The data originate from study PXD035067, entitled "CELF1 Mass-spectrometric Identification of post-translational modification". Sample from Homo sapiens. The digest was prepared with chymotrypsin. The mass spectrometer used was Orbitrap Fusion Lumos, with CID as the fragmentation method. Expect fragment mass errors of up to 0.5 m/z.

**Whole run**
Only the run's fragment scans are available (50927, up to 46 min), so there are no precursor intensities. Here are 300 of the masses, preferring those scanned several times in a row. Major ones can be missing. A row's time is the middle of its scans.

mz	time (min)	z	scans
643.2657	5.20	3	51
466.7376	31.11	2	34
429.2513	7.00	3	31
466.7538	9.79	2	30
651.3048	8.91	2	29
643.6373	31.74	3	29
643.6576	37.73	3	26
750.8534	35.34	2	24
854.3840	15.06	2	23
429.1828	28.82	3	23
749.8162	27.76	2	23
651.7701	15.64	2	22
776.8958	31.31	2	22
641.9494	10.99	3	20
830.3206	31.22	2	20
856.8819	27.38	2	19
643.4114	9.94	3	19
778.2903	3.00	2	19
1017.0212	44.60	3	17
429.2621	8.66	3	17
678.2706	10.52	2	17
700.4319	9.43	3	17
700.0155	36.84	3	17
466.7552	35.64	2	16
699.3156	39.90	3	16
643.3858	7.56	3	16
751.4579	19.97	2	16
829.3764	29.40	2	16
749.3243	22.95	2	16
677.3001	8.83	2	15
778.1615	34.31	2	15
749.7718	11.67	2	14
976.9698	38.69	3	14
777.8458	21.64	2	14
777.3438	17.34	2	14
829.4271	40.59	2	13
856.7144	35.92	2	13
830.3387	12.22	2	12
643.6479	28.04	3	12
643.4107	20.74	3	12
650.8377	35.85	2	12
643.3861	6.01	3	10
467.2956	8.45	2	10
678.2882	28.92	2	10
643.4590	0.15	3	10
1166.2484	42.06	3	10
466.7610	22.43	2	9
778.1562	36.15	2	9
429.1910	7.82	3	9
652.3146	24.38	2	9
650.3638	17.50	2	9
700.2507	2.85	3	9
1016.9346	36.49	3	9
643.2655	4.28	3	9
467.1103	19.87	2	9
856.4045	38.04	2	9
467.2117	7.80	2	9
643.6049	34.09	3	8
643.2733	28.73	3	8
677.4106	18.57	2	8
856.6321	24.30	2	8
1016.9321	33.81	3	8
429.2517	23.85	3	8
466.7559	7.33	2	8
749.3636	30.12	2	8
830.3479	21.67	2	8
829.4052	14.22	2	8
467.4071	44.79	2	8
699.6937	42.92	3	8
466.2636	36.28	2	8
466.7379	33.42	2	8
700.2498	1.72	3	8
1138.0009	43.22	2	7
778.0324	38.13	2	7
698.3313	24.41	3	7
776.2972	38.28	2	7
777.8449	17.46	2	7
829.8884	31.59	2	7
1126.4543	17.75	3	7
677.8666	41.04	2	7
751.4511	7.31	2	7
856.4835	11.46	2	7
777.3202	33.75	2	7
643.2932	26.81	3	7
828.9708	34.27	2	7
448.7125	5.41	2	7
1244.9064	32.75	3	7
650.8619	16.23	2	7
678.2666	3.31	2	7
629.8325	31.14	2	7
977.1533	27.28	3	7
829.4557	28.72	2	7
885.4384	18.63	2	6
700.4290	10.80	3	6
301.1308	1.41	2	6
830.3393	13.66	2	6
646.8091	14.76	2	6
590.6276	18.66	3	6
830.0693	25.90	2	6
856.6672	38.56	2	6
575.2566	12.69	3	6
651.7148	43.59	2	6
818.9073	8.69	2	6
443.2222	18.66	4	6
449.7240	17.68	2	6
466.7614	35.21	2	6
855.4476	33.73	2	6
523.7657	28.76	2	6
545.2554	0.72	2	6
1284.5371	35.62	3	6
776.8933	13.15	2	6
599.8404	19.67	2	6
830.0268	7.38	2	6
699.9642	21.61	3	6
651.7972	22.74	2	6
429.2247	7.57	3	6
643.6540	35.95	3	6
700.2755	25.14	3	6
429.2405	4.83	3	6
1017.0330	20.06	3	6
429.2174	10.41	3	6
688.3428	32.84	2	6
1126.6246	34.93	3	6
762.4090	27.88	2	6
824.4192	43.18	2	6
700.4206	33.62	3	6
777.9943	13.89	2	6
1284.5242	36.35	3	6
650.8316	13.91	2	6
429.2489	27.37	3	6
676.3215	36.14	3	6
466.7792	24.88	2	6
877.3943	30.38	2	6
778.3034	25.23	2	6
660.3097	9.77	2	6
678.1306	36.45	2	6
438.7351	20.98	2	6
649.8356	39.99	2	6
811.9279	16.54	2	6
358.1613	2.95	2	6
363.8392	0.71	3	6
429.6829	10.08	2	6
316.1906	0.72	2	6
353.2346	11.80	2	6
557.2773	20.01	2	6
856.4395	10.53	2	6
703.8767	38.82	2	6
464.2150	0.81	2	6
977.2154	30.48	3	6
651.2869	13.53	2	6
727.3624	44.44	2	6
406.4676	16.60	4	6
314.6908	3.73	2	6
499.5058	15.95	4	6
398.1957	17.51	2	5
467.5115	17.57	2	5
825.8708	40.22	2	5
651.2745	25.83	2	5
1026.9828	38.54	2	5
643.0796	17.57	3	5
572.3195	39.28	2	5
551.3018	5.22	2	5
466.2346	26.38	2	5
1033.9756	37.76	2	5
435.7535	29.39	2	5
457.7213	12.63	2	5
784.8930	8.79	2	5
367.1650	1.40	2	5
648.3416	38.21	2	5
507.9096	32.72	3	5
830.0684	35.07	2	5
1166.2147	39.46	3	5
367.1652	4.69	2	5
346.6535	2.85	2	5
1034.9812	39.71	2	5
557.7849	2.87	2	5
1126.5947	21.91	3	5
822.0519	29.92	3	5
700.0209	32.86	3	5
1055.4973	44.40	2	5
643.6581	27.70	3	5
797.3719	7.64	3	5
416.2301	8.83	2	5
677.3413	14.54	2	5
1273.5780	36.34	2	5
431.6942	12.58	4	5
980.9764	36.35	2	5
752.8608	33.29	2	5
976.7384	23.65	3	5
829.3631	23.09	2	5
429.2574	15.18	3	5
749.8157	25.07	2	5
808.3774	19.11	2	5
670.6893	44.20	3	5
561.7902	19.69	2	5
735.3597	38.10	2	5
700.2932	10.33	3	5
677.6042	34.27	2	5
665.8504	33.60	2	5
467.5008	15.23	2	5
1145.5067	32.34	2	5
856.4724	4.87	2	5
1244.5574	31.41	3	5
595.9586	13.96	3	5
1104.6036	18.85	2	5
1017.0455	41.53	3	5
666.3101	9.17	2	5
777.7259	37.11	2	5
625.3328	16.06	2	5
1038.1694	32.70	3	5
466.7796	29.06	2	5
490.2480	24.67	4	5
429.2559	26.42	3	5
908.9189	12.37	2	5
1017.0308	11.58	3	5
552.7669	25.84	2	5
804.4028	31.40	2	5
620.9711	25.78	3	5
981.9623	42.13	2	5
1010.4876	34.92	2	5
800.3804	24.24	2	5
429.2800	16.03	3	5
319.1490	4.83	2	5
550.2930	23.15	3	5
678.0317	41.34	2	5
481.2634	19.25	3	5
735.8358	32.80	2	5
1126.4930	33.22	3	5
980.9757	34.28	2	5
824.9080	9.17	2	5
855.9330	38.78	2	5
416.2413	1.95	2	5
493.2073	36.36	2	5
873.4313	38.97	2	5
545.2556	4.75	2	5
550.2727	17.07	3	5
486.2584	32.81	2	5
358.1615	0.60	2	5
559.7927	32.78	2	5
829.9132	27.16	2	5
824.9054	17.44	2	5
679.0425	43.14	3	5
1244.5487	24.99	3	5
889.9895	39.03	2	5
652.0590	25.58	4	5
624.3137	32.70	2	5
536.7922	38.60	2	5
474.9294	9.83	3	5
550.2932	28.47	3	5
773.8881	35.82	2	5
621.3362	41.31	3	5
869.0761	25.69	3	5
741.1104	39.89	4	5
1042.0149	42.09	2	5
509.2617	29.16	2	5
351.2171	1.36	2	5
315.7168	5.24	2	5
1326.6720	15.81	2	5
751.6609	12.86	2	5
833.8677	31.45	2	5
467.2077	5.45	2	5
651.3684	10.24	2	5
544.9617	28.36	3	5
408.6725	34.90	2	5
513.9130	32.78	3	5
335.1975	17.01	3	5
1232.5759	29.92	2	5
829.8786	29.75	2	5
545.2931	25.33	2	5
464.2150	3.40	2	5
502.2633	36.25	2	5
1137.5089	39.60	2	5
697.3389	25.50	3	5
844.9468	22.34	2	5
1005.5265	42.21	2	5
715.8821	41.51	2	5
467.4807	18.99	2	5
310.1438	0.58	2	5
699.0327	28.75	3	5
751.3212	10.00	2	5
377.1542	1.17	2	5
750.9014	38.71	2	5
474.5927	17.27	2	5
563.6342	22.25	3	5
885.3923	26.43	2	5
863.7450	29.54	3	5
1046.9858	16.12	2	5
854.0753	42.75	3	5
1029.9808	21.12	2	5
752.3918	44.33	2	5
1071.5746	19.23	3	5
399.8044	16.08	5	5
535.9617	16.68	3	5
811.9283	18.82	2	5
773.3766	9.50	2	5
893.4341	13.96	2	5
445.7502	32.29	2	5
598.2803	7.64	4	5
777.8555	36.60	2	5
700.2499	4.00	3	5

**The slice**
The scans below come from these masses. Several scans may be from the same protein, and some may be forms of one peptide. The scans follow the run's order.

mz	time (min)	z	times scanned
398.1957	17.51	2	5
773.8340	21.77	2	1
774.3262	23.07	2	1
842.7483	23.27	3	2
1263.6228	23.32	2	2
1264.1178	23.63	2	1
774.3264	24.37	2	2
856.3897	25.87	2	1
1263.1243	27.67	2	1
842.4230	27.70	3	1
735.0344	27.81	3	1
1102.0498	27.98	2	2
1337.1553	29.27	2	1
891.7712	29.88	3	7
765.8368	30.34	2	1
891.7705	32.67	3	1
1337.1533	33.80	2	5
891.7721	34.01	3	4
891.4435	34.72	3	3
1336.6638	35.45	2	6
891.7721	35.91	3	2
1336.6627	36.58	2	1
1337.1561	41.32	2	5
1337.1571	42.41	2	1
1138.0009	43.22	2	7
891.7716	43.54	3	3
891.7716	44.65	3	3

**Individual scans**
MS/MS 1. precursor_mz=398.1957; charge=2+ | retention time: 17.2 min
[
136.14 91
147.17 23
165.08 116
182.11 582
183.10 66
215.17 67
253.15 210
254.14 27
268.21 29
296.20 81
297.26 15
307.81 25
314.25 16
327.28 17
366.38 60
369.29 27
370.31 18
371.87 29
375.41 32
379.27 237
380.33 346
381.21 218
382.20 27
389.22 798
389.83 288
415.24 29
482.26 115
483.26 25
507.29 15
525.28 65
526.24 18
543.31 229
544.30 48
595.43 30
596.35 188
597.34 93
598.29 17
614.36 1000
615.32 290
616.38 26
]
Putative peptide: EALTQAY (99%)
Peak identities:
b6	614.36
precursor-H2O^2	389.22
y1	182.11
b6+i	615.32
b5	543.31
y3	381.21
y2	253.15
b6-H2O	596.35
y1-NH3	165.08
y4	482.26
imm Y	136.14
b3-H2O	296.20
b5-H2O	525.28
b5+i	544.30
y5	595.43
b4	415.24
y3+i	382.20
y4+i	483.26
b3	314.25

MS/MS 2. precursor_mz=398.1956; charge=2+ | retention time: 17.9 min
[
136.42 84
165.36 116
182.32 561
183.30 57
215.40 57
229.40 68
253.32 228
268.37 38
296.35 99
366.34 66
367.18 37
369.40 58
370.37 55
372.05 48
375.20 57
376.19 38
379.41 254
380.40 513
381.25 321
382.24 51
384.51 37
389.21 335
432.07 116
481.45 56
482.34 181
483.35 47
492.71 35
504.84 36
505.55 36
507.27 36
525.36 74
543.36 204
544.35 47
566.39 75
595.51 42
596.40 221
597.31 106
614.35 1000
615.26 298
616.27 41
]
Same precursor as scan 1. The peaks in common include that scan's b5, b6, y1, y2, y4 and y5.
Putative peptide: EALTQAY (99%)
Peak identities:
b6	614.35
y1	182.32
precursor-H2O^2	389.21
b6+i	615.26
y2	253.32
b6-H2O	596.40
b5	543.36
y4	482.34
b6-H2O+i	597.31
b3-H2O	296.35
b5-H2O	525.36
b5+i	544.35
y4+i	483.35
y5	595.51

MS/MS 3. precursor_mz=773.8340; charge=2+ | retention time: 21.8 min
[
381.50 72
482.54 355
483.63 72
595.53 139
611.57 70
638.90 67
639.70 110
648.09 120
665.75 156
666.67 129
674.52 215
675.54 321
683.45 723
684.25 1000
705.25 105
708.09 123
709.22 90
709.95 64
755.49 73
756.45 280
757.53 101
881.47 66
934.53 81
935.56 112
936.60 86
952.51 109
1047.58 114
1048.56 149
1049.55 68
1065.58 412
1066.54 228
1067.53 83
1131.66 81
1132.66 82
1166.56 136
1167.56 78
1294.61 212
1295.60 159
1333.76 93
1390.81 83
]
Relative to scan 1, this peptide measures about 751.28 Da heavier. The peaks in common include scan 1's y3, y4 and y5. Moved by the same mass: that scan's b3 to 1065.58 (b11 here), b4 to 1166.56 (b12 here), b5 to 1294.61 (b13 here).
Putative peptide: SNGTGSTM[+15.9949]EALTQAY (90%)
Peak identities:
b11	1065.58
y4	482.54
b11+i	1066.54
b13	1294.61
b13+i	1295.60
b11-NH3	1048.56
y5	595.53
b12	1166.56
b11-H2O	1047.58
b10-NH3	935.56
b10	952.51
b10-H2O	934.53
b12+i	1167.56
y3	381.50
y4+i	483.63
b11-NH3+i	1049.55
b9	881.47

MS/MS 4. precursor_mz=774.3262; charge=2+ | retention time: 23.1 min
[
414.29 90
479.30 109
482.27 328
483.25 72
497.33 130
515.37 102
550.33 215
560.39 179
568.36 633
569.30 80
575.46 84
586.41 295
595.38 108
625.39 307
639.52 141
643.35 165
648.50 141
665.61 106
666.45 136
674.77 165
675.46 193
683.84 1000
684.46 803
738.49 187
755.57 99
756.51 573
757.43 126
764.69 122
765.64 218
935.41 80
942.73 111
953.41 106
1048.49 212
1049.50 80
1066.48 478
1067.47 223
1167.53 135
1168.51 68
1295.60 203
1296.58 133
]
Compared with scan 1, this peptide measures about 752.26 Da heavier. The peaks in common include that scan's y4 and y5. Moved by the same mass: scan 1's b3 to 1066.48 (b11 here), b4 to 1167.53 (b12 here), b5 to 1295.60 (b13 here).
Putative peptide: SN[+0.9840]GTGSTM[+15.9949]EALTQAY (80%)
Peak identities:
b11	1066.48
y4	482.27
b11+i	1067.47
precursor-H2O^2	765.64
b11-H2O	1048.49
b13	1295.60
y6	666.45
b12	1167.53
b13+i	1296.58
y5	595.38
b10	953.41
b10-H2O	935.41
y4+i	483.25
b12+i	1168.51

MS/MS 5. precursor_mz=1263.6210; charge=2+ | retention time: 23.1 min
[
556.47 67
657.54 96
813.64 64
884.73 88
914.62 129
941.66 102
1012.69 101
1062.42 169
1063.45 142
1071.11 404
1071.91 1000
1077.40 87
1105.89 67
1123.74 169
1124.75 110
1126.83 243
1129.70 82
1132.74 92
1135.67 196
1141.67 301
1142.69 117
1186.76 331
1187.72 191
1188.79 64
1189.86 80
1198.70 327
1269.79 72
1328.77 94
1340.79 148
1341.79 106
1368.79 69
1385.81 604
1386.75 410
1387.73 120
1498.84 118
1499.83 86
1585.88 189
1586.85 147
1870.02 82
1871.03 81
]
Putative peptide: NQN[+0.9840]LLTQQSIGAAGSQKEGPEGANL (45%); alternatively N[+0.9840]QNLLTQQSIGAAGSQKEGPEGANL (25%); alternatively NQNLLTQ[+0.9840]QSIGAAGSQKEGPEGANL (10%); alternatively NQNLLTQQ[+0.9840]SIGAAGSQKEGPEGANL (5%)
Peak identities, assuming the first:
y15	1385.81
y15+i	1386.75
y12	1186.76
b11	1198.70
b10	1141.67
y12+i	1187.72
y17	1585.88
b10-H2O	1123.74
b13	1340.79
y17+i	1586.85
y9	914.62
y16	1498.84
b13+i	1341.79
b8	941.66
b20^2	1012.69
y7 or a6	657.54
y14	1328.77
b21^2	1077.40
y16+i	1499.83
b18	1870.02
y11	1129.70
b18+i	1871.03
b12	1269.79
y15-NH3	1368.79
b22^2	1105.89
a5	556.47
b7	813.64

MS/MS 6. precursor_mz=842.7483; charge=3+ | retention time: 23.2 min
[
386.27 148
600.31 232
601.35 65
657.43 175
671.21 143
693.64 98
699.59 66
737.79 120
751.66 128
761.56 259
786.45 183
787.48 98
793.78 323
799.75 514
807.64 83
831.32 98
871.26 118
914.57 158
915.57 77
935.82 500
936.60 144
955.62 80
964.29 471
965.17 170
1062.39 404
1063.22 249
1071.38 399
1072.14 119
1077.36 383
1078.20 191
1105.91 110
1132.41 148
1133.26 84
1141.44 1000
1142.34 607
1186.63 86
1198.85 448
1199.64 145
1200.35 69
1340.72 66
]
Putative peptide: NQN[+0.9840]LLTQQSIGAAGSQKEGPEGANL (30%); alternatively N[+0.9840]QNLLTQQSIGAAGSQKEGPEGANL (30%); alternatively NQNLLTQQ[+0.9840]SIGAAGSQKEGPEGANL (5%); alternatively NQNLLTQ[+0.9840]QSIGAAGSQKEGPEGANL (5%)
Peak identities, assuming the first:
b23^2	1141.44
b18^2	935.82
b19^2	964.29
b21^2	1077.36
y17^2	793.78
y6	600.31
y8	786.45
y7	657.43
y9	914.57
b13^2	671.21
b17^2	871.26
b22^2	1105.91
y8+i	787.48
y15^2	693.64
y12	1186.63
y9+i	915.57
b13	1340.72
b14^2	699.59
y6+i	601.35

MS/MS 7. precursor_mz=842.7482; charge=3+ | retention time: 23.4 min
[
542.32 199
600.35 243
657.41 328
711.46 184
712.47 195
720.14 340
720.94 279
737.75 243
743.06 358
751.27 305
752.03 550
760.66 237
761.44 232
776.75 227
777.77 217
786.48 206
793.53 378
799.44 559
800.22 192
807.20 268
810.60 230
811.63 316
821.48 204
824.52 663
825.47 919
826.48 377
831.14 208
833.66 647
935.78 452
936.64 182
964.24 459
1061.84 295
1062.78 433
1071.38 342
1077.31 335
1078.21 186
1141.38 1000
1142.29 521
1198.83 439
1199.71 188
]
Putative peptide: N[+0.9840]QNLLTQQSIGAAGSQKEGPEGANL (35%); alternatively NQN[+0.9840]LLTQQSIGAAGSQKEGPEGANL (30%); alternatively NQNLLTQQ[+0.9840]SIGAAGSQKEGPEGANL (5%); alternatively NQNLLTQ[+0.9840]QSIGAAGSQKEGPEGANL (5%)
Peak identities, assuming the first:
b23^2	1141.38
b19^2	964.24
b18^2	935.78
y17^2	793.53
b15^2	743.06
b21^2	1077.31
y7	657.41
b16^2	807.20
y6	600.35
y8	786.48

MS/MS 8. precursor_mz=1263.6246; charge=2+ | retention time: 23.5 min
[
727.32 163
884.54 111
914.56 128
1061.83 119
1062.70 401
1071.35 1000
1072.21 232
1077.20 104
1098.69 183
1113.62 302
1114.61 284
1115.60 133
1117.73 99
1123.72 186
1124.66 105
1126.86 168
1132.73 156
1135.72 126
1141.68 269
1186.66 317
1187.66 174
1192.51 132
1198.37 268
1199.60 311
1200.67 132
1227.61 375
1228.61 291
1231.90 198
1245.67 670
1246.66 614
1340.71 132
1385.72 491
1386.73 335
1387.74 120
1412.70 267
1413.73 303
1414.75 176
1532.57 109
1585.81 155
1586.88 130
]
Putative peptide: NQN[+0.9840]LLTQQSIGAAGSQKEGPEGANL (45%); alternatively N[+0.9840]QNLLTQQSIGAAGSQKEGPEGANL (15%); alternatively NQNLLTQQ[+0.9840]SIGAAGSQKEGPEGANL (10%); alternatively NQNLLTQ[+0.9840]QSIGAAGSQKEGPEGANL (10%)
Peak identities, assuming the first:
y15	1385.72
y15+i	1386.73
y12	1186.66
a10	1113.62
b10	1141.68
b10-H2O	1123.72
y12+i	1187.66
y17	1585.81
b13	1340.71
y17+i	1586.88
y9	914.56
b21^2	1077.20

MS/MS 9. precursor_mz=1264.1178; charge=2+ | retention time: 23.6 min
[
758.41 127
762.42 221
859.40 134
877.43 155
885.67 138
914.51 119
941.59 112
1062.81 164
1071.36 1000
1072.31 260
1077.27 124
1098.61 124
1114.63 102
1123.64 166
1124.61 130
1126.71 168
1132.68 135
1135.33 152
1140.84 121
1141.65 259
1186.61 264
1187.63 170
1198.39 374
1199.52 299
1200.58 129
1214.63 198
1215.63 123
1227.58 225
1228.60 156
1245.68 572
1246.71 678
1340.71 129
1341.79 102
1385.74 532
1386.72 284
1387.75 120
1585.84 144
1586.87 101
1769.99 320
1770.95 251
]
Putative peptide: N[+0.9840]QNLLTQQSIGAAGSQKEGPEGANL selected as M+1 (85%)
Peak identities:
y15	1385.74
b24^2	1198.39
y15+i	1386.72
y12	1186.61
b10	1141.65
y12+i	1187.63
b10-H2O	1123.64
y17	1585.84
b13	1340.71
b21^2	1077.27
y9	914.51
b8	941.59
b13+i	1341.79
y17+i	1586.87

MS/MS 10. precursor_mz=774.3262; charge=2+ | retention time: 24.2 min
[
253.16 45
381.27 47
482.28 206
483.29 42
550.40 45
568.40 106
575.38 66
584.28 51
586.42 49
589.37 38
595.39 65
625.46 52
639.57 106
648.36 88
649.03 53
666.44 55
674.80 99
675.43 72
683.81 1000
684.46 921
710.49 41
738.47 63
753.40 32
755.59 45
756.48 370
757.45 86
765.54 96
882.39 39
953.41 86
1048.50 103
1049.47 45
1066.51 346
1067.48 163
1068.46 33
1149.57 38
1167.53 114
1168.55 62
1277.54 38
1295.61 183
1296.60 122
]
Compared with scan 3, this peptide measures about 0.98 Da heavier. The peaks in common include that scan's y3, y4 and y5.
Putative peptide: SN[+0.9840]GTGSTM[+15.9949]EALTQAY (80%)
Peak identities:
b11	1066.51
y4	482.28
b13	1295.61
b11+i	1067.48
b13+i	1296.60
b12	1167.53
b11-H2O	1048.50
precursor-H2O^2	765.54
y6-H2O	648.36
b10	953.41
y5	595.39
b12+i	1168.55
y6	666.44
y3	381.27
y2	253.16
y4+i	483.29
b9	882.39
b12-H2O	1149.57
b7-NH3	589.37
b13-H2O	1277.54
b8	753.40

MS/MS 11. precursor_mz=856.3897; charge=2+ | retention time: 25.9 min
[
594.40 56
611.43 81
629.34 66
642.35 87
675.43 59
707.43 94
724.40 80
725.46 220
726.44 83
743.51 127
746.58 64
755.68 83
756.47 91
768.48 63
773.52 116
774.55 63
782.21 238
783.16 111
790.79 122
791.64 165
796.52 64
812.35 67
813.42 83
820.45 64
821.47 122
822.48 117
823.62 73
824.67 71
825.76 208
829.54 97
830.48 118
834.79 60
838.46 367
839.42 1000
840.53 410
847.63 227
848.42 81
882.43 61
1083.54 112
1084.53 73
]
Putative peptide: GGLGSSGLSNGTGSTM[+15.9949]EAL (60%)
Peak identities:
precursor-H2O^2	847.63
b10	830.48
y11	1083.54
b10-NH3	813.42
b8-H2O	611.43
y7	724.40
y11+i	1084.53
b10-H2O	812.35
b8	629.34
y9	882.43

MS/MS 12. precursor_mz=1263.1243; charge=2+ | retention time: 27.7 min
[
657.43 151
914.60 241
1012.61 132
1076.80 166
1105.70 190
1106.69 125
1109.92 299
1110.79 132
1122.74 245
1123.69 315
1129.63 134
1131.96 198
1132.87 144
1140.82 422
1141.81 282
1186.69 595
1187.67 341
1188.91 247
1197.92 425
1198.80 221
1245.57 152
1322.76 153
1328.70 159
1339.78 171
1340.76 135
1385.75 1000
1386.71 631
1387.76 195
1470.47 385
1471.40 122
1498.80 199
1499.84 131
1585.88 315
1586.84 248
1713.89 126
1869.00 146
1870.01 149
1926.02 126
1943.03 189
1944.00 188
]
Putative peptide: NQNLLTQQSIGAAGSQKEGPEGANL (99%)
Peak identities:
y15	1385.75
y15+i	1386.71
y12	1186.69
b24^2	1197.92
b10 or b23^2	1140.82
y12+i	1187.67
b10-NH3	1123.69
y17	1585.88
y17+i	1586.84
b10-H2O	1122.74
y9	914.60
y16	1498.80
y20	1943.03
y20+i	1944.00
b13	1339.78
y14	1328.70
b13-NH3	1322.76
y7	657.43
b18+i	1870.01
b18	1869.00
b13+i	1340.76
y11	1129.63
y16+i	1499.84
y18	1713.89
b19	1926.02

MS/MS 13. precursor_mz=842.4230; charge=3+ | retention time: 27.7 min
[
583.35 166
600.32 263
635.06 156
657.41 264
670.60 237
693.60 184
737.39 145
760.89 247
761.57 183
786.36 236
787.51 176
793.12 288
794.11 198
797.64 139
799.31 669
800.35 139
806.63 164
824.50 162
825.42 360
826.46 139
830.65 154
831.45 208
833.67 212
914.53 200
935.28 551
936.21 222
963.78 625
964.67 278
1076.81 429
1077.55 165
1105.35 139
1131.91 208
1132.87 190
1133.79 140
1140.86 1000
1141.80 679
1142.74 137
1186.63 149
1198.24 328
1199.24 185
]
The same neutral mass as scan 12, in a different charge state and at about the same time. Recurring here: scan 12's y7, y9 and y12.
Putative peptide: NQNLLTQQSIGAAGSQKEGPEGANL (90%)
Peak identities:
b23^2	1140.86
b19^2	963.78
b18^2	935.28
b21^2	1076.81
y7	657.41
y6	600.32
b13^2	670.60
y8	786.36
y9	914.53
y15^2	693.60
b5	583.35
b16^2	806.63
b12^2	635.06
y12	1186.63
b22^2	1105.35
b16-H2O^2	797.64

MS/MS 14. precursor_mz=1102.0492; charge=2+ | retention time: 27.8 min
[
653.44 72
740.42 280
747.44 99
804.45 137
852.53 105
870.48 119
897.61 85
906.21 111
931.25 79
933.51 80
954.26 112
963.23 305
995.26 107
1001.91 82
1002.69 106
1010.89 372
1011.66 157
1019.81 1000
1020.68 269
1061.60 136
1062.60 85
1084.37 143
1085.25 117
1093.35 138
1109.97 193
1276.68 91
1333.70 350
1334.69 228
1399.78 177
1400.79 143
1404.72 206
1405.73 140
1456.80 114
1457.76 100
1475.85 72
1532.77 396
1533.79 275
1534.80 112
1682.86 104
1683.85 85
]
Putative peptide: LTQQSIGAAGSQKEGPEGANLF (99%)
Peak identities:
b21^2	1019.81
y16	1532.77
y13	1333.70
b20^2	963.23
y16+i	1533.79
y13+i	1334.69
y14	1404.72
b14	1399.78
b14+i	1400.79
y14+i	1405.73
precursor-H2O^2	1093.35
y8	804.45
y10	1061.60
b9	870.48
b15	1456.80
b19^2	906.21
y20^2	995.26
b9-H2O	852.53
b17	1682.86
y7	747.44
y12	1276.68
y10+i	1062.60
b17+i	1683.85
y9	933.51
y19^2	931.25
y15	1475.85
b6-H2O	653.44

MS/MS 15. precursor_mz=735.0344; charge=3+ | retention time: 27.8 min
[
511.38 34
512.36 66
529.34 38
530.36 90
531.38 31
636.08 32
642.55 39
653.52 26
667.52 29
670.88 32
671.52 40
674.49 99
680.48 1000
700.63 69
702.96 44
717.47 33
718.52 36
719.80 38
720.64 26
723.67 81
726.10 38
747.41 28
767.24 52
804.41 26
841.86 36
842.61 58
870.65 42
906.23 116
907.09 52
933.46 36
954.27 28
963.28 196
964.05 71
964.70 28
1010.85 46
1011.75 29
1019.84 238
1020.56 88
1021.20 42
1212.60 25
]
The same neutral mass as scan 14, at another charge and at about the same time. Recurring here: that scan's b19^2, b20^2, b21^2, y7, y8 and y9.
Putative peptide: LTQQSIGAAGSQKEGPEGANLF (99%)
Peak identities:
b21^2	1019.84
b20^2	963.28
b19^2	906.23
a5	530.36
y14^2	702.96
b6	671.52
y9	933.46
b13^2	636.08
y13^2	667.52
y7	747.41
y8	804.41

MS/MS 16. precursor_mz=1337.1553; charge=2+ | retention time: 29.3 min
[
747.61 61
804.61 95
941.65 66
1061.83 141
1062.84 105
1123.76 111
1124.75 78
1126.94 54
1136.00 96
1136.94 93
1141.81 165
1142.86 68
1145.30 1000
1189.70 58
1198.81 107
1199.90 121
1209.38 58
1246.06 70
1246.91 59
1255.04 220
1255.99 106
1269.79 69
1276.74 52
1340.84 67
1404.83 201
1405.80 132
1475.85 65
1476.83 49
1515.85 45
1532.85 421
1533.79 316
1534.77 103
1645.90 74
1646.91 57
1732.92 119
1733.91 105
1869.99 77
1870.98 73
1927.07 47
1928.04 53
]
Putative peptide: N[+0.9840]QNLLTQQSIGAAGSQKEGPEGANLF (45%); alternatively NQN[+0.9840]LLTQQSIGAAGSQKEGPEGANLF (25%); alternatively NQNLLTQ[+0.9840]QSIGAAGSQKEGPEGANLF (5%); alternatively NQ[+0.9840]NLLTQQSIGAAGSQKEGPEGANLF (5%)
Peak identities, assuming the first:
y16	1532.85
y16+i	1533.79
b25^2	1255.04
y14	1404.83
b10	1141.81
y10	1061.83
y14+i	1405.80
y18	1732.92
b10-H2O	1123.76
b11	1198.81
y18+i	1733.91
y10+i	1062.84
y8	804.61
b18	1869.99
y17	1645.90
b18+i	1870.98
b12	1269.79
b10+i	1142.86
b13	1340.84
b8	941.65
y15	1475.85
y7	747.61
y11	1189.70
y17+i	1646.91
b19+i	1928.04
y12	1276.74
y15+i	1476.83
b19	1927.07
y16-NH3	1515.85

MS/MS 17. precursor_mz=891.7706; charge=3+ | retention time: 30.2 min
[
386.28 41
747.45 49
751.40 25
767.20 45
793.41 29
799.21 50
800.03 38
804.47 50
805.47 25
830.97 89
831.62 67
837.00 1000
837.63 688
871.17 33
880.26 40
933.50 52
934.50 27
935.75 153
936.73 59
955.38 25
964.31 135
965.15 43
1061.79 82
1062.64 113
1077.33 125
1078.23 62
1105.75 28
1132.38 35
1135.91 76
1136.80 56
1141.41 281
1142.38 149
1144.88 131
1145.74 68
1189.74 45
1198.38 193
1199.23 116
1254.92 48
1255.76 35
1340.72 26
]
Putative peptide: N[+0.9840]QNLLTQQSIGAAGSQKEGPEGANLF (35%); alternatively NQN[+0.9840]LLTQQSIGAAGSQKEGPEGANLF (30%); alternatively NQ[+0.9840]NLLTQQSIGAAGSQKEGPEGANLF (5%); alternatively NQNLLTQQ[+0.9840]SIGAAGSQKEGPEGANLF (5%)
Peak identities, assuming the first:
b25^3	837.00
b23^2	1141.41
b24^2	1198.38
b18^2	935.75
b19^2	964.31
b21^2	1077.33
y10	1061.79
y9	933.50
y8	804.47
y7	747.45
b25^2	1254.92
y16^2	767.20
y11	1189.74
b17^2	871.17
b22^2	1105.75
y9+i	934.50
b13	1340.72
y8+i	805.47

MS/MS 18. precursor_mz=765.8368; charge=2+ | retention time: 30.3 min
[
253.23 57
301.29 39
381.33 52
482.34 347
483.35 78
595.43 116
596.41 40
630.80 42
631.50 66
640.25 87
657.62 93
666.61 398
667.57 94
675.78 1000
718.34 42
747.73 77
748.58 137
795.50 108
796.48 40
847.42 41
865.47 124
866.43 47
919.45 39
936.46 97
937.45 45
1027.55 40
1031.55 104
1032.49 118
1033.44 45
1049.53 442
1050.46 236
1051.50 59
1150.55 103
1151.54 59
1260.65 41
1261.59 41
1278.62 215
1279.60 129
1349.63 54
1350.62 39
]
Relative to scan 3, this peptide measures about 15.99 Da lighter. Recurring here: scan 3's y3, y4 and y5. Shifted by that mass: scan 3's b9 to 865.47, b10 to 936.46, b11 to 1049.53, b12 to 1150.55, b13 to 1278.62.
Putative peptide: SNGTGSTMEALTQAY (99%)
Peak identities:
b11	1049.53
y6	666.61
y4	482.34
b11+i	1050.46
b13	1278.62
b13+i	1279.60
b9	865.47
b11-NH3	1032.49
y5	595.43
y7	795.50
b11-H2O	1031.55
b12	1150.55
b10	936.46
y6+i	667.57
y4+i	483.35
b12+i	1151.54
y2	253.23
b14	1349.63
y3	381.33
b9+i	866.43
b11-NH3+i	1033.44
b10+i	937.45
b8-H2O	718.34
b13-H2O	1260.65
b9-H2O	847.42
y9	1027.55
y5+i	596.41
y7+i	796.48
b10-NH3	919.45
b14+i	1350.62

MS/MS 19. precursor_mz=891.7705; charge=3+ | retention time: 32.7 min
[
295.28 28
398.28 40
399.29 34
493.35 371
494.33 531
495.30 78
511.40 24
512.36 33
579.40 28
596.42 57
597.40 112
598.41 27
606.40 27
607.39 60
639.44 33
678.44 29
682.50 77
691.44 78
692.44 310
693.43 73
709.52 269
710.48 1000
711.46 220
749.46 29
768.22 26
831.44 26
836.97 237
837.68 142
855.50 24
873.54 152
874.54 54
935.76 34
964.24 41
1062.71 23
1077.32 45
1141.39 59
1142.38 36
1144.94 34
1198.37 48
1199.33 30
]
Putative peptide: no confident match

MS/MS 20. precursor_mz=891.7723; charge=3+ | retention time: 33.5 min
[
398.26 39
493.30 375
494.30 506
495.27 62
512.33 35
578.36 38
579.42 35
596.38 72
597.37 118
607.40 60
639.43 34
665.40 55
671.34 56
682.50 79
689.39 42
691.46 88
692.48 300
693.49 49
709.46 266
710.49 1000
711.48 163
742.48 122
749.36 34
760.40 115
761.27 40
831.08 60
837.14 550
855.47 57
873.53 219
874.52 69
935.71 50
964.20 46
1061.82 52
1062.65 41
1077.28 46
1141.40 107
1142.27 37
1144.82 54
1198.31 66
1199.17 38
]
Putative peptide: unidentified

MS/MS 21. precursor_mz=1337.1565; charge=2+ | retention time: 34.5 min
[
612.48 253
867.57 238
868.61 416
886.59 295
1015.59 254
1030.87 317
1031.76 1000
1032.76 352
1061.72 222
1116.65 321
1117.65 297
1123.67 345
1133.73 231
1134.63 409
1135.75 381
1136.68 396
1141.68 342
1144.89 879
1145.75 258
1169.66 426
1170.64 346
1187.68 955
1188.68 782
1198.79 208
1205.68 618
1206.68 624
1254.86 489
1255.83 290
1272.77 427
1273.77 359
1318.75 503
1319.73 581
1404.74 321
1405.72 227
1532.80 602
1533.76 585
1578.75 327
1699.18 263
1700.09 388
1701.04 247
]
Putative peptide: NQN[+0.9840]LLTQQSIGAAGSQKEGPEGANLF (25%); alternatively N[+0.9840]QNLLTQQSIGAAGSQKEGPEGANLF (10%); alternatively NQNLLTQ[+0.9840]QSIGAAGSQKEGPEGANLF (10%); alternatively NQNLLTQQ[+0.9840]SIGAAGSQKEGPEGANLF (5%)
Peak identities, assuming the first:
y16	1532.80
y16+i	1533.76
b25^2	1254.86
b10-H2O	1123.67
b10	1141.68
y14	1404.74
y14+i	1405.72
y10	1061.72
b11	1198.79

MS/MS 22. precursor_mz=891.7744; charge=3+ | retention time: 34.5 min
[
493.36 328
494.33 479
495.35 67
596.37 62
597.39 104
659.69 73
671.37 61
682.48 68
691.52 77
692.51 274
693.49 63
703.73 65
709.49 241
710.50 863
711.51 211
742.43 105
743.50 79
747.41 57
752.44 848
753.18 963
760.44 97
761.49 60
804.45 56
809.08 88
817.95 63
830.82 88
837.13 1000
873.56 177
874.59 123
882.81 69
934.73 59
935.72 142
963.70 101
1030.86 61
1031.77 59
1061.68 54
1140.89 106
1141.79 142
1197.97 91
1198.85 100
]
Putative peptide: none found

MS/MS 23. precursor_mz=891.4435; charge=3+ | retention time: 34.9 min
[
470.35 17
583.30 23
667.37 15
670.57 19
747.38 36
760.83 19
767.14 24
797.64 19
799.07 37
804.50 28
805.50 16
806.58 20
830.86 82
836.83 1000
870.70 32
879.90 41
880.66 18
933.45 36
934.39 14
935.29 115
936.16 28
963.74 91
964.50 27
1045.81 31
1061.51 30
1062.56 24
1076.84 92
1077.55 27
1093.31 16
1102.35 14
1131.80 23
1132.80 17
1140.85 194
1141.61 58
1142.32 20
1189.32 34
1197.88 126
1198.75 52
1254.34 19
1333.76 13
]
Against scan 13, the neutral mass is about 147.06 Da heavier. Shared peaks include scan 13's b5, b18^2, b19^2, b21^2 and b23^2. Shifted by that mass, divided by the ion's charge: scan 13's y6 to 747.38 (y7 here), y7 to 804.50 (y8 here), y8 to 933.45 (y9 here), y9 to 1061.51 (y10 here), y15^2 to 767.14 (y16^2 here).
Putative peptide: NQNLLTQQSIGAAGSQKEGPEGANLF (90%)
Peak identities:
b23^2	1140.85
b24^2	1197.88
b18^2	935.29
b21^2	1076.84
b19^2	963.74
y7	747.38
y9	933.45
b17^2	870.70
y21^2	1045.81
y10	1061.51
y8	804.50
y10+i	1062.56
y16^2	767.14
b5	583.30
b23-H2O^2	1131.80
y8+i	805.50
y9+i	934.39

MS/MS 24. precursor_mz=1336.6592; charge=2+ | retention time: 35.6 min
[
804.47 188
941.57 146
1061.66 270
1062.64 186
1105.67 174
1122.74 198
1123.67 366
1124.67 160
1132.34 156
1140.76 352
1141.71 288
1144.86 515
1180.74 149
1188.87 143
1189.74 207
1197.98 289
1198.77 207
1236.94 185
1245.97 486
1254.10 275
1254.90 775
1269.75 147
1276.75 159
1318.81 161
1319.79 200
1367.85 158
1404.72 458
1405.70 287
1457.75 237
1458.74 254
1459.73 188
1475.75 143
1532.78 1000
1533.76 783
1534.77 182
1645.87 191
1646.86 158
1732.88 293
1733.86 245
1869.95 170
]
Against scan 12, the neutral mass is about 147.07 Da heavier. Shifted by that mass: that scan's y7 to 804.47 (y8 here), y9 to 1061.66 (y10 here), y11 to 1276.75 (y12 here), y14 to 1475.75 (y15 here), y15 to 1532.78 (y16 here).
Putative peptide: NQNLLTQQSIGAAGSQKEGPEGANLF (90%)
Peak identities:
y16	1532.78
y16+i	1533.76
y14	1404.72
b10-NH3	1123.67
b10	1140.76
y18	1732.88
b10+i	1141.71
y14+i	1405.70
y10	1061.66
y15-NH3	1458.74
y18+i	1733.86
y15-H2O	1457.75
y11	1189.74
b10-H2O	1122.74
y17	1645.87
y8	804.47
y15-NH3+i	1459.73
y10+i	1062.64
b10-NH3+i	1124.67
y12	1276.75
y17+i	1646.86
b11-NH3	1180.74
y15	1475.75

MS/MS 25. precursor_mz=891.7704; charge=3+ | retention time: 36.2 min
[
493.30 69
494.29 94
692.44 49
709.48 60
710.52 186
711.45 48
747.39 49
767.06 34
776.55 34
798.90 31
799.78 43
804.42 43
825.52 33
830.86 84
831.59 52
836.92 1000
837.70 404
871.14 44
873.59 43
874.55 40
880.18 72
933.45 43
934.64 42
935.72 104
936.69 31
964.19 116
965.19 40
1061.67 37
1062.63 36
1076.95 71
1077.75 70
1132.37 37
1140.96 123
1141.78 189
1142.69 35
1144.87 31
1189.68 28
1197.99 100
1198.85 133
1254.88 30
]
Putative peptide: NQN[+0.9840]LLTQQSIGAAGSQKEGPEGANLF (30%); alternatively N[+0.9840]QNLLTQQSIGAAGSQKEGPEGANLF (30%); alternatively NQ[+0.9840]NLLTQQSIGAAGSQKEGPEGANLF (5%); alternatively NQNLLTQQ[+0.9840]SIGAAGSQKEGPEGANLF (5%)
Peak identities, assuming the first:
b23^2	1140.96
b19^2	964.19
b18^2	935.72
b24^2	1197.99
b21^2	1076.95
y7	747.39
b17^2	871.14
y9	933.45
y8	804.42
y10	1061.67
y16^2	767.06
b25^2	1254.88
y11	1189.68

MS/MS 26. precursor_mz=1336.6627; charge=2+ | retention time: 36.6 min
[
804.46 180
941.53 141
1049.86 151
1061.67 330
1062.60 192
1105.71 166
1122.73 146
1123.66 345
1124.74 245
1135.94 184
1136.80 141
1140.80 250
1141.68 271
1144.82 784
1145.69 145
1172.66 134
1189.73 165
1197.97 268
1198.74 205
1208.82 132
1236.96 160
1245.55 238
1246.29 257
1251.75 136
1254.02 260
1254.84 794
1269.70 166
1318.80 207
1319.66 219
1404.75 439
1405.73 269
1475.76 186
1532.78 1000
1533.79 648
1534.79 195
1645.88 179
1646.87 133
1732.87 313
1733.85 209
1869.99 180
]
Same precursor as scan 24. Recurring here: that scan's y8, y10, y11, y14, y15, y16, y17 and y18.
Putative peptide: NQNLLTQQSIGAAGSQKEGPEGANLF (90%)
Peak identities:
y16	1532.78
y16+i	1533.79
y14	1404.75
b10-NH3	1123.66
y10	1061.67
y18	1732.87
y14+i	1405.73
b10 or b23^2	1140.80
b10-NH3+i	1124.74
y18+i	1733.85
y10+i	1062.60
y15	1475.76
y8	804.46
y17	1645.88
y11	1189.73
b10-H2O	1122.73
b12-NH3	1251.75
y11-NH3	1172.66
y17+i	1646.87

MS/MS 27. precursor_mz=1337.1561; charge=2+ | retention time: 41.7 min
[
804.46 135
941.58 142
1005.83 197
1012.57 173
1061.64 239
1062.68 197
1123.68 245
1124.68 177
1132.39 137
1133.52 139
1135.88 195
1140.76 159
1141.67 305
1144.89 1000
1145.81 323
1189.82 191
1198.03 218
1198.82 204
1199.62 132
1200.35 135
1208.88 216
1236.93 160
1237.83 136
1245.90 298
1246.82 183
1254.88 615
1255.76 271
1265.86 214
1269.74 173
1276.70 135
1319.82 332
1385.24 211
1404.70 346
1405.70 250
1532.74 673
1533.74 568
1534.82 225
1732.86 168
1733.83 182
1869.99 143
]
Putative peptide: NQN[+0.9840]LLTQQSIGAAGSQKEGPEGANLF (40%); alternatively N[+0.9840]QNLLTQQSIGAAGSQKEGPEGANLF (25%); alternatively NQ[+0.9840]NLLTQQSIGAAGSQKEGPEGANLF (10%); alternatively NQNLLTQQ[+0.9840]SIGAAGSQKEGPEGANLF (10%)
Peak identities, assuming the first:
y16	1532.74
b25^2	1254.88
y16+i	1533.74
y14	1404.70
b10	1141.67
y14+i	1405.70
b10-H2O	1123.68
y10	1061.64
y10+i	1062.68
y11	1189.82
y18+i	1733.83
b12	1269.74
b20^2	1012.57
y18	1732.86
b18	1869.99
b8	941.58
y8	804.46
y12	1276.70

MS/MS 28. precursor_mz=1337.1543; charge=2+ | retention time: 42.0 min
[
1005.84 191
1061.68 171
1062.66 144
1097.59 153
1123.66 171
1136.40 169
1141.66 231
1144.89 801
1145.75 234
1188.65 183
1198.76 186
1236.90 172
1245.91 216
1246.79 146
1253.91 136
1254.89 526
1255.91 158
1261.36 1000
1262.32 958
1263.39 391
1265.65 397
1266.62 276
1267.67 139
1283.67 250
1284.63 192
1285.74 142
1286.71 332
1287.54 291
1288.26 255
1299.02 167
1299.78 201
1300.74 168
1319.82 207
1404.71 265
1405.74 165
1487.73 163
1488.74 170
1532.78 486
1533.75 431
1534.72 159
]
Putative peptide: NQN[+0.9840]LLTQQSIGAAGSQKEGPEGANLF (20%); alternatively N[+0.9840]QNLLTQQSIGAAGSQKEGPEGANLF (5%); alternatively NQNLLTQ[+0.9840]QSIGAAGSQKEGPEGANLF (5%); alternatively NQNLLTQQ[+0.9840]SIGAAGSQKEGPEGANLF (5%)
Peak identities, assuming the first:
b25^2	1254.89
y16	1532.78
y16+i	1533.75
y14	1404.71
b10	1141.66
b11	1198.76
y10	1061.68
b10-H2O	1123.66
y14+i	1405.74
y10+i	1062.66

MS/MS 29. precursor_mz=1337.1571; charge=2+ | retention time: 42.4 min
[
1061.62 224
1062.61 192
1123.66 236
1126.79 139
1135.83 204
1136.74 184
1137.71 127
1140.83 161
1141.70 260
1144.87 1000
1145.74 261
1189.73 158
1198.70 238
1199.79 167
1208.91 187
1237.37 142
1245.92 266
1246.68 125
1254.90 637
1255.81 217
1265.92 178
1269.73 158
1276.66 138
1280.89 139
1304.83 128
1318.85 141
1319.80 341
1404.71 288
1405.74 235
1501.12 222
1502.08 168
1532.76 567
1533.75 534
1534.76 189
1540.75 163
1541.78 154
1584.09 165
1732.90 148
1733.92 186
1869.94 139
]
Putative peptide: NQN[+0.9840]LLTQQSIGAAGSQKEGPEGANLF (35%); alternatively N[+0.9840]QNLLTQQSIGAAGSQKEGPEGANLF (25%); alternatively NQNLLTQ[+0.9840]QSIGAAGSQKEGPEGANLF (10%); alternatively NQNLLTQQ[+0.9840]SIGAAGSQKEGPEGANLF (10%)
Peak identities, assuming the first:
b25^2	1254.90
y16	1532.76
y16+i	1533.75
y14	1404.71
b10	1141.70
b11	1198.70
b10-H2O	1123.66
y14+i	1405.74
y10	1061.62
y18+i	1733.92
b11+i	1199.79
b12	1269.73
y11	1189.73
y18	1732.90
b18	1869.94
y12	1276.66

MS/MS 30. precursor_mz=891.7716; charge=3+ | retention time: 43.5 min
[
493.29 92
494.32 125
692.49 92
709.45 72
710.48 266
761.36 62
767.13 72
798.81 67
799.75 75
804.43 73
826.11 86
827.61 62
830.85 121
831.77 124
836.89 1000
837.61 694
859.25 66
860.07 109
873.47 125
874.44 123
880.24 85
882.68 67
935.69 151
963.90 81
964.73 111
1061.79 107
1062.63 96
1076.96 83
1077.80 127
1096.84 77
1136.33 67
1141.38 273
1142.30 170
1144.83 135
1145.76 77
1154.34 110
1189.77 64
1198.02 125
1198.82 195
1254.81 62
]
Putative peptide: NQN[+0.9840]LLTQQSIGAAGSQKEGPEGANLF (35%); alternatively N[+0.9840]QNLLTQQSIGAAGSQKEGPEGANLF (30%); alternatively NQ[+0.9840]NLLTQQSIGAAGSQKEGPEGANLF (5%); alternatively NQNLLTQQ[+0.9840]SIGAAGSQKEGPEGANLF (5%)
Peak identities, assuming the first:
b23^2	1141.38
b11	1198.82
b18^2	935.69
y10	1061.79
b22-H2O^2	1096.84
y8	804.43
y16^2	767.13
y11	1189.77
b25^2	1254.81

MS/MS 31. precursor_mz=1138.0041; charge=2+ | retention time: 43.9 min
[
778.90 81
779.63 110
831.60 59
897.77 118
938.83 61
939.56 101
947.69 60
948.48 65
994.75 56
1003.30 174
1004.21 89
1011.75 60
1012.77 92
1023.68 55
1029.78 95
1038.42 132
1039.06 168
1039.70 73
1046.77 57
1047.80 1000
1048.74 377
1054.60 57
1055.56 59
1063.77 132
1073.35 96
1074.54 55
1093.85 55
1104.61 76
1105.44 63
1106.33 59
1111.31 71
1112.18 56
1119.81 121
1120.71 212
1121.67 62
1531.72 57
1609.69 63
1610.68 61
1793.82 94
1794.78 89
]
Putative peptide: N[+0.9840]GGLGSSGLSN[+0.9840]GTGSTMEALTQAY (60%)
Peak identities:
b12	1003.30
b20	1793.82
b20+i	1794.78
b12+i	1004.21
b13	1104.61
b18	1609.69
b13+i	1105.44
b18+i	1610.68
b10	831.60
y15	1531.72

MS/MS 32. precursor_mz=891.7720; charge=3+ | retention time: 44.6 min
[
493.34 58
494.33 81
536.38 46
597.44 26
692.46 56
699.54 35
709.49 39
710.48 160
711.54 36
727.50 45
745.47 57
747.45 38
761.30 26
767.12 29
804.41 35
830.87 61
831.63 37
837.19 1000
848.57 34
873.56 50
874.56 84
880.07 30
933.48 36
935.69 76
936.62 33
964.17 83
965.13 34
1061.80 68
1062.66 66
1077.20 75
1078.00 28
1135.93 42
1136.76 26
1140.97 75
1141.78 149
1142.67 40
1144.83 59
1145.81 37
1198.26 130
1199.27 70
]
Putative peptide: N[+0.9840]QNLLTQQSIGAAGSQKEGPEGANLF (35%); alternatively NQN[+0.9840]LLTQQSIGAAGSQKEGPEGANLF (30%); alternatively NQ[+0.9840]NLLTQQSIGAAGSQKEGPEGANLF (5%); alternatively NQNLLTQQ[+0.9840]SIGAAGSQKEGPEGANLF (5%)
Peak identities, assuming the first:
b25^3	837.19
b10	1141.78
b24^2	1198.26
b19^2	964.17
b18^2	935.69
b21^2	1077.20
y10	1061.80
b10+i	1142.67
y7	747.45
y9	933.48
b14^2	699.54
y8	804.41
y16^2	767.12

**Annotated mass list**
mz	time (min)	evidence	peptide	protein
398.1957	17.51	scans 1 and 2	EALTQAY	CELF1
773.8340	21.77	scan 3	SNGTGSTM[+15.9949]EALTQAY	CELF1
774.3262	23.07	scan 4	SN[+0.9840]GTGSTM[+15.9949]EALTQAY (uncertain)	CELF1, if the peptide is right
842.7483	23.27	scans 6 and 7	N[+0.9840]QNLLTQQSIGAAGSQKEGPEGANL (only a guess)	CELF1, if the peptide is right
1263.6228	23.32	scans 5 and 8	NQN[+0.9840]LLTQQSIGAAGSQKEGPEGANL (site uncertain)	CELF1
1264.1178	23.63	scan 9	N[+0.9840]QNLLTQQSIGAAGSQKEGPEGANL selected as M+1	CELF1
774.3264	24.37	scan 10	SN[+0.9840]GTGSTM[+15.9949]EALTQAY (uncertain)	CELF1, if the peptide is right
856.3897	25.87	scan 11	GGLGSSGLSNGTGSTM[+15.9949]EAL (uncertain)	CELF1, if the peptide is right
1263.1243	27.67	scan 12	NQNLLTQQSIGAAGSQKEGPEGANL	CELF1
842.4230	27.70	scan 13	NQNLLTQQSIGAAGSQKEGPEGANL	CELF1
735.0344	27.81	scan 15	LTQQSIGAAGSQKEGPEGANLF	CELF1
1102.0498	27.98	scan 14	LTQQSIGAAGSQKEGPEGANLF	CELF1
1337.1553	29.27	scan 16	N[+0.9840]QNLLTQQSIGAAGSQKEGPEGANLF (site uncertain)	CELF1
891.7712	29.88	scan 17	N[+0.9840]QNLLTQQSIGAAGSQKEGPEGANLF (only a guess)	CELF1, if the peptide is right
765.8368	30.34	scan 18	SNGTGSTMEALTQAY	CELF1
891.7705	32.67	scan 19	unknown	-
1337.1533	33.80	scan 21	NQN[+0.9840]LLTQQSIGAAGSQKEGPEGANLF (only a guess)	CELF1, if the peptide is right
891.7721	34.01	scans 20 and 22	unknown	-
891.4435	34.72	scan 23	NQNLLTQQSIGAAGSQKEGPEGANLF	CELF1
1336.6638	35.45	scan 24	NQNLLTQQSIGAAGSQKEGPEGANLF	CELF1
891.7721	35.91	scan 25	NQN[+0.9840]LLTQQSIGAAGSQKEGPEGANLF (only a guess)	CELF1, if the peptide is right
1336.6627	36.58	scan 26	NQNLLTQQSIGAAGSQKEGPEGANLF	CELF1
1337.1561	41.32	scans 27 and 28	NQN[+0.9840]LLTQQSIGAAGSQKEGPEGANLF (only a guess)	CELF1, if the peptide is right
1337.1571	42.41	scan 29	NQN[+0.9840]LLTQQSIGAAGSQKEGPEGANLF (only a guess)	CELF1, if the peptide is right
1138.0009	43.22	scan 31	N[+0.9840]GGLGSSGLSN[+0.9840]GTGSTMEALTQAY (uncertain)	CELF1, if the peptide is right
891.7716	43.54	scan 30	NQN[+0.9840]LLTQQSIGAAGSQKEGPEGANLF (only a guess)	CELF1, if the peptide is right
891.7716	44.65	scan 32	N[+0.9840]QNLLTQQSIGAAGSQKEGPEGANLF (only a guess)	CELF1, if the peptide is right

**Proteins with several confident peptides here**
- Scans 1, 2, 3, 5, 9, 12, 13, 14, 15, 16, 18, 23, 24 and 26: 5 peptides of CUGBP Elav-like family member 1 (CELF1, Q92879). These scans cover residues 349-363 and 379-404 of its 486 residues. Scans 4, 6, 7, 8, 10, 11, 17, 21, 25, 27, 28, 29, 30, 31 and 32 may belong here too.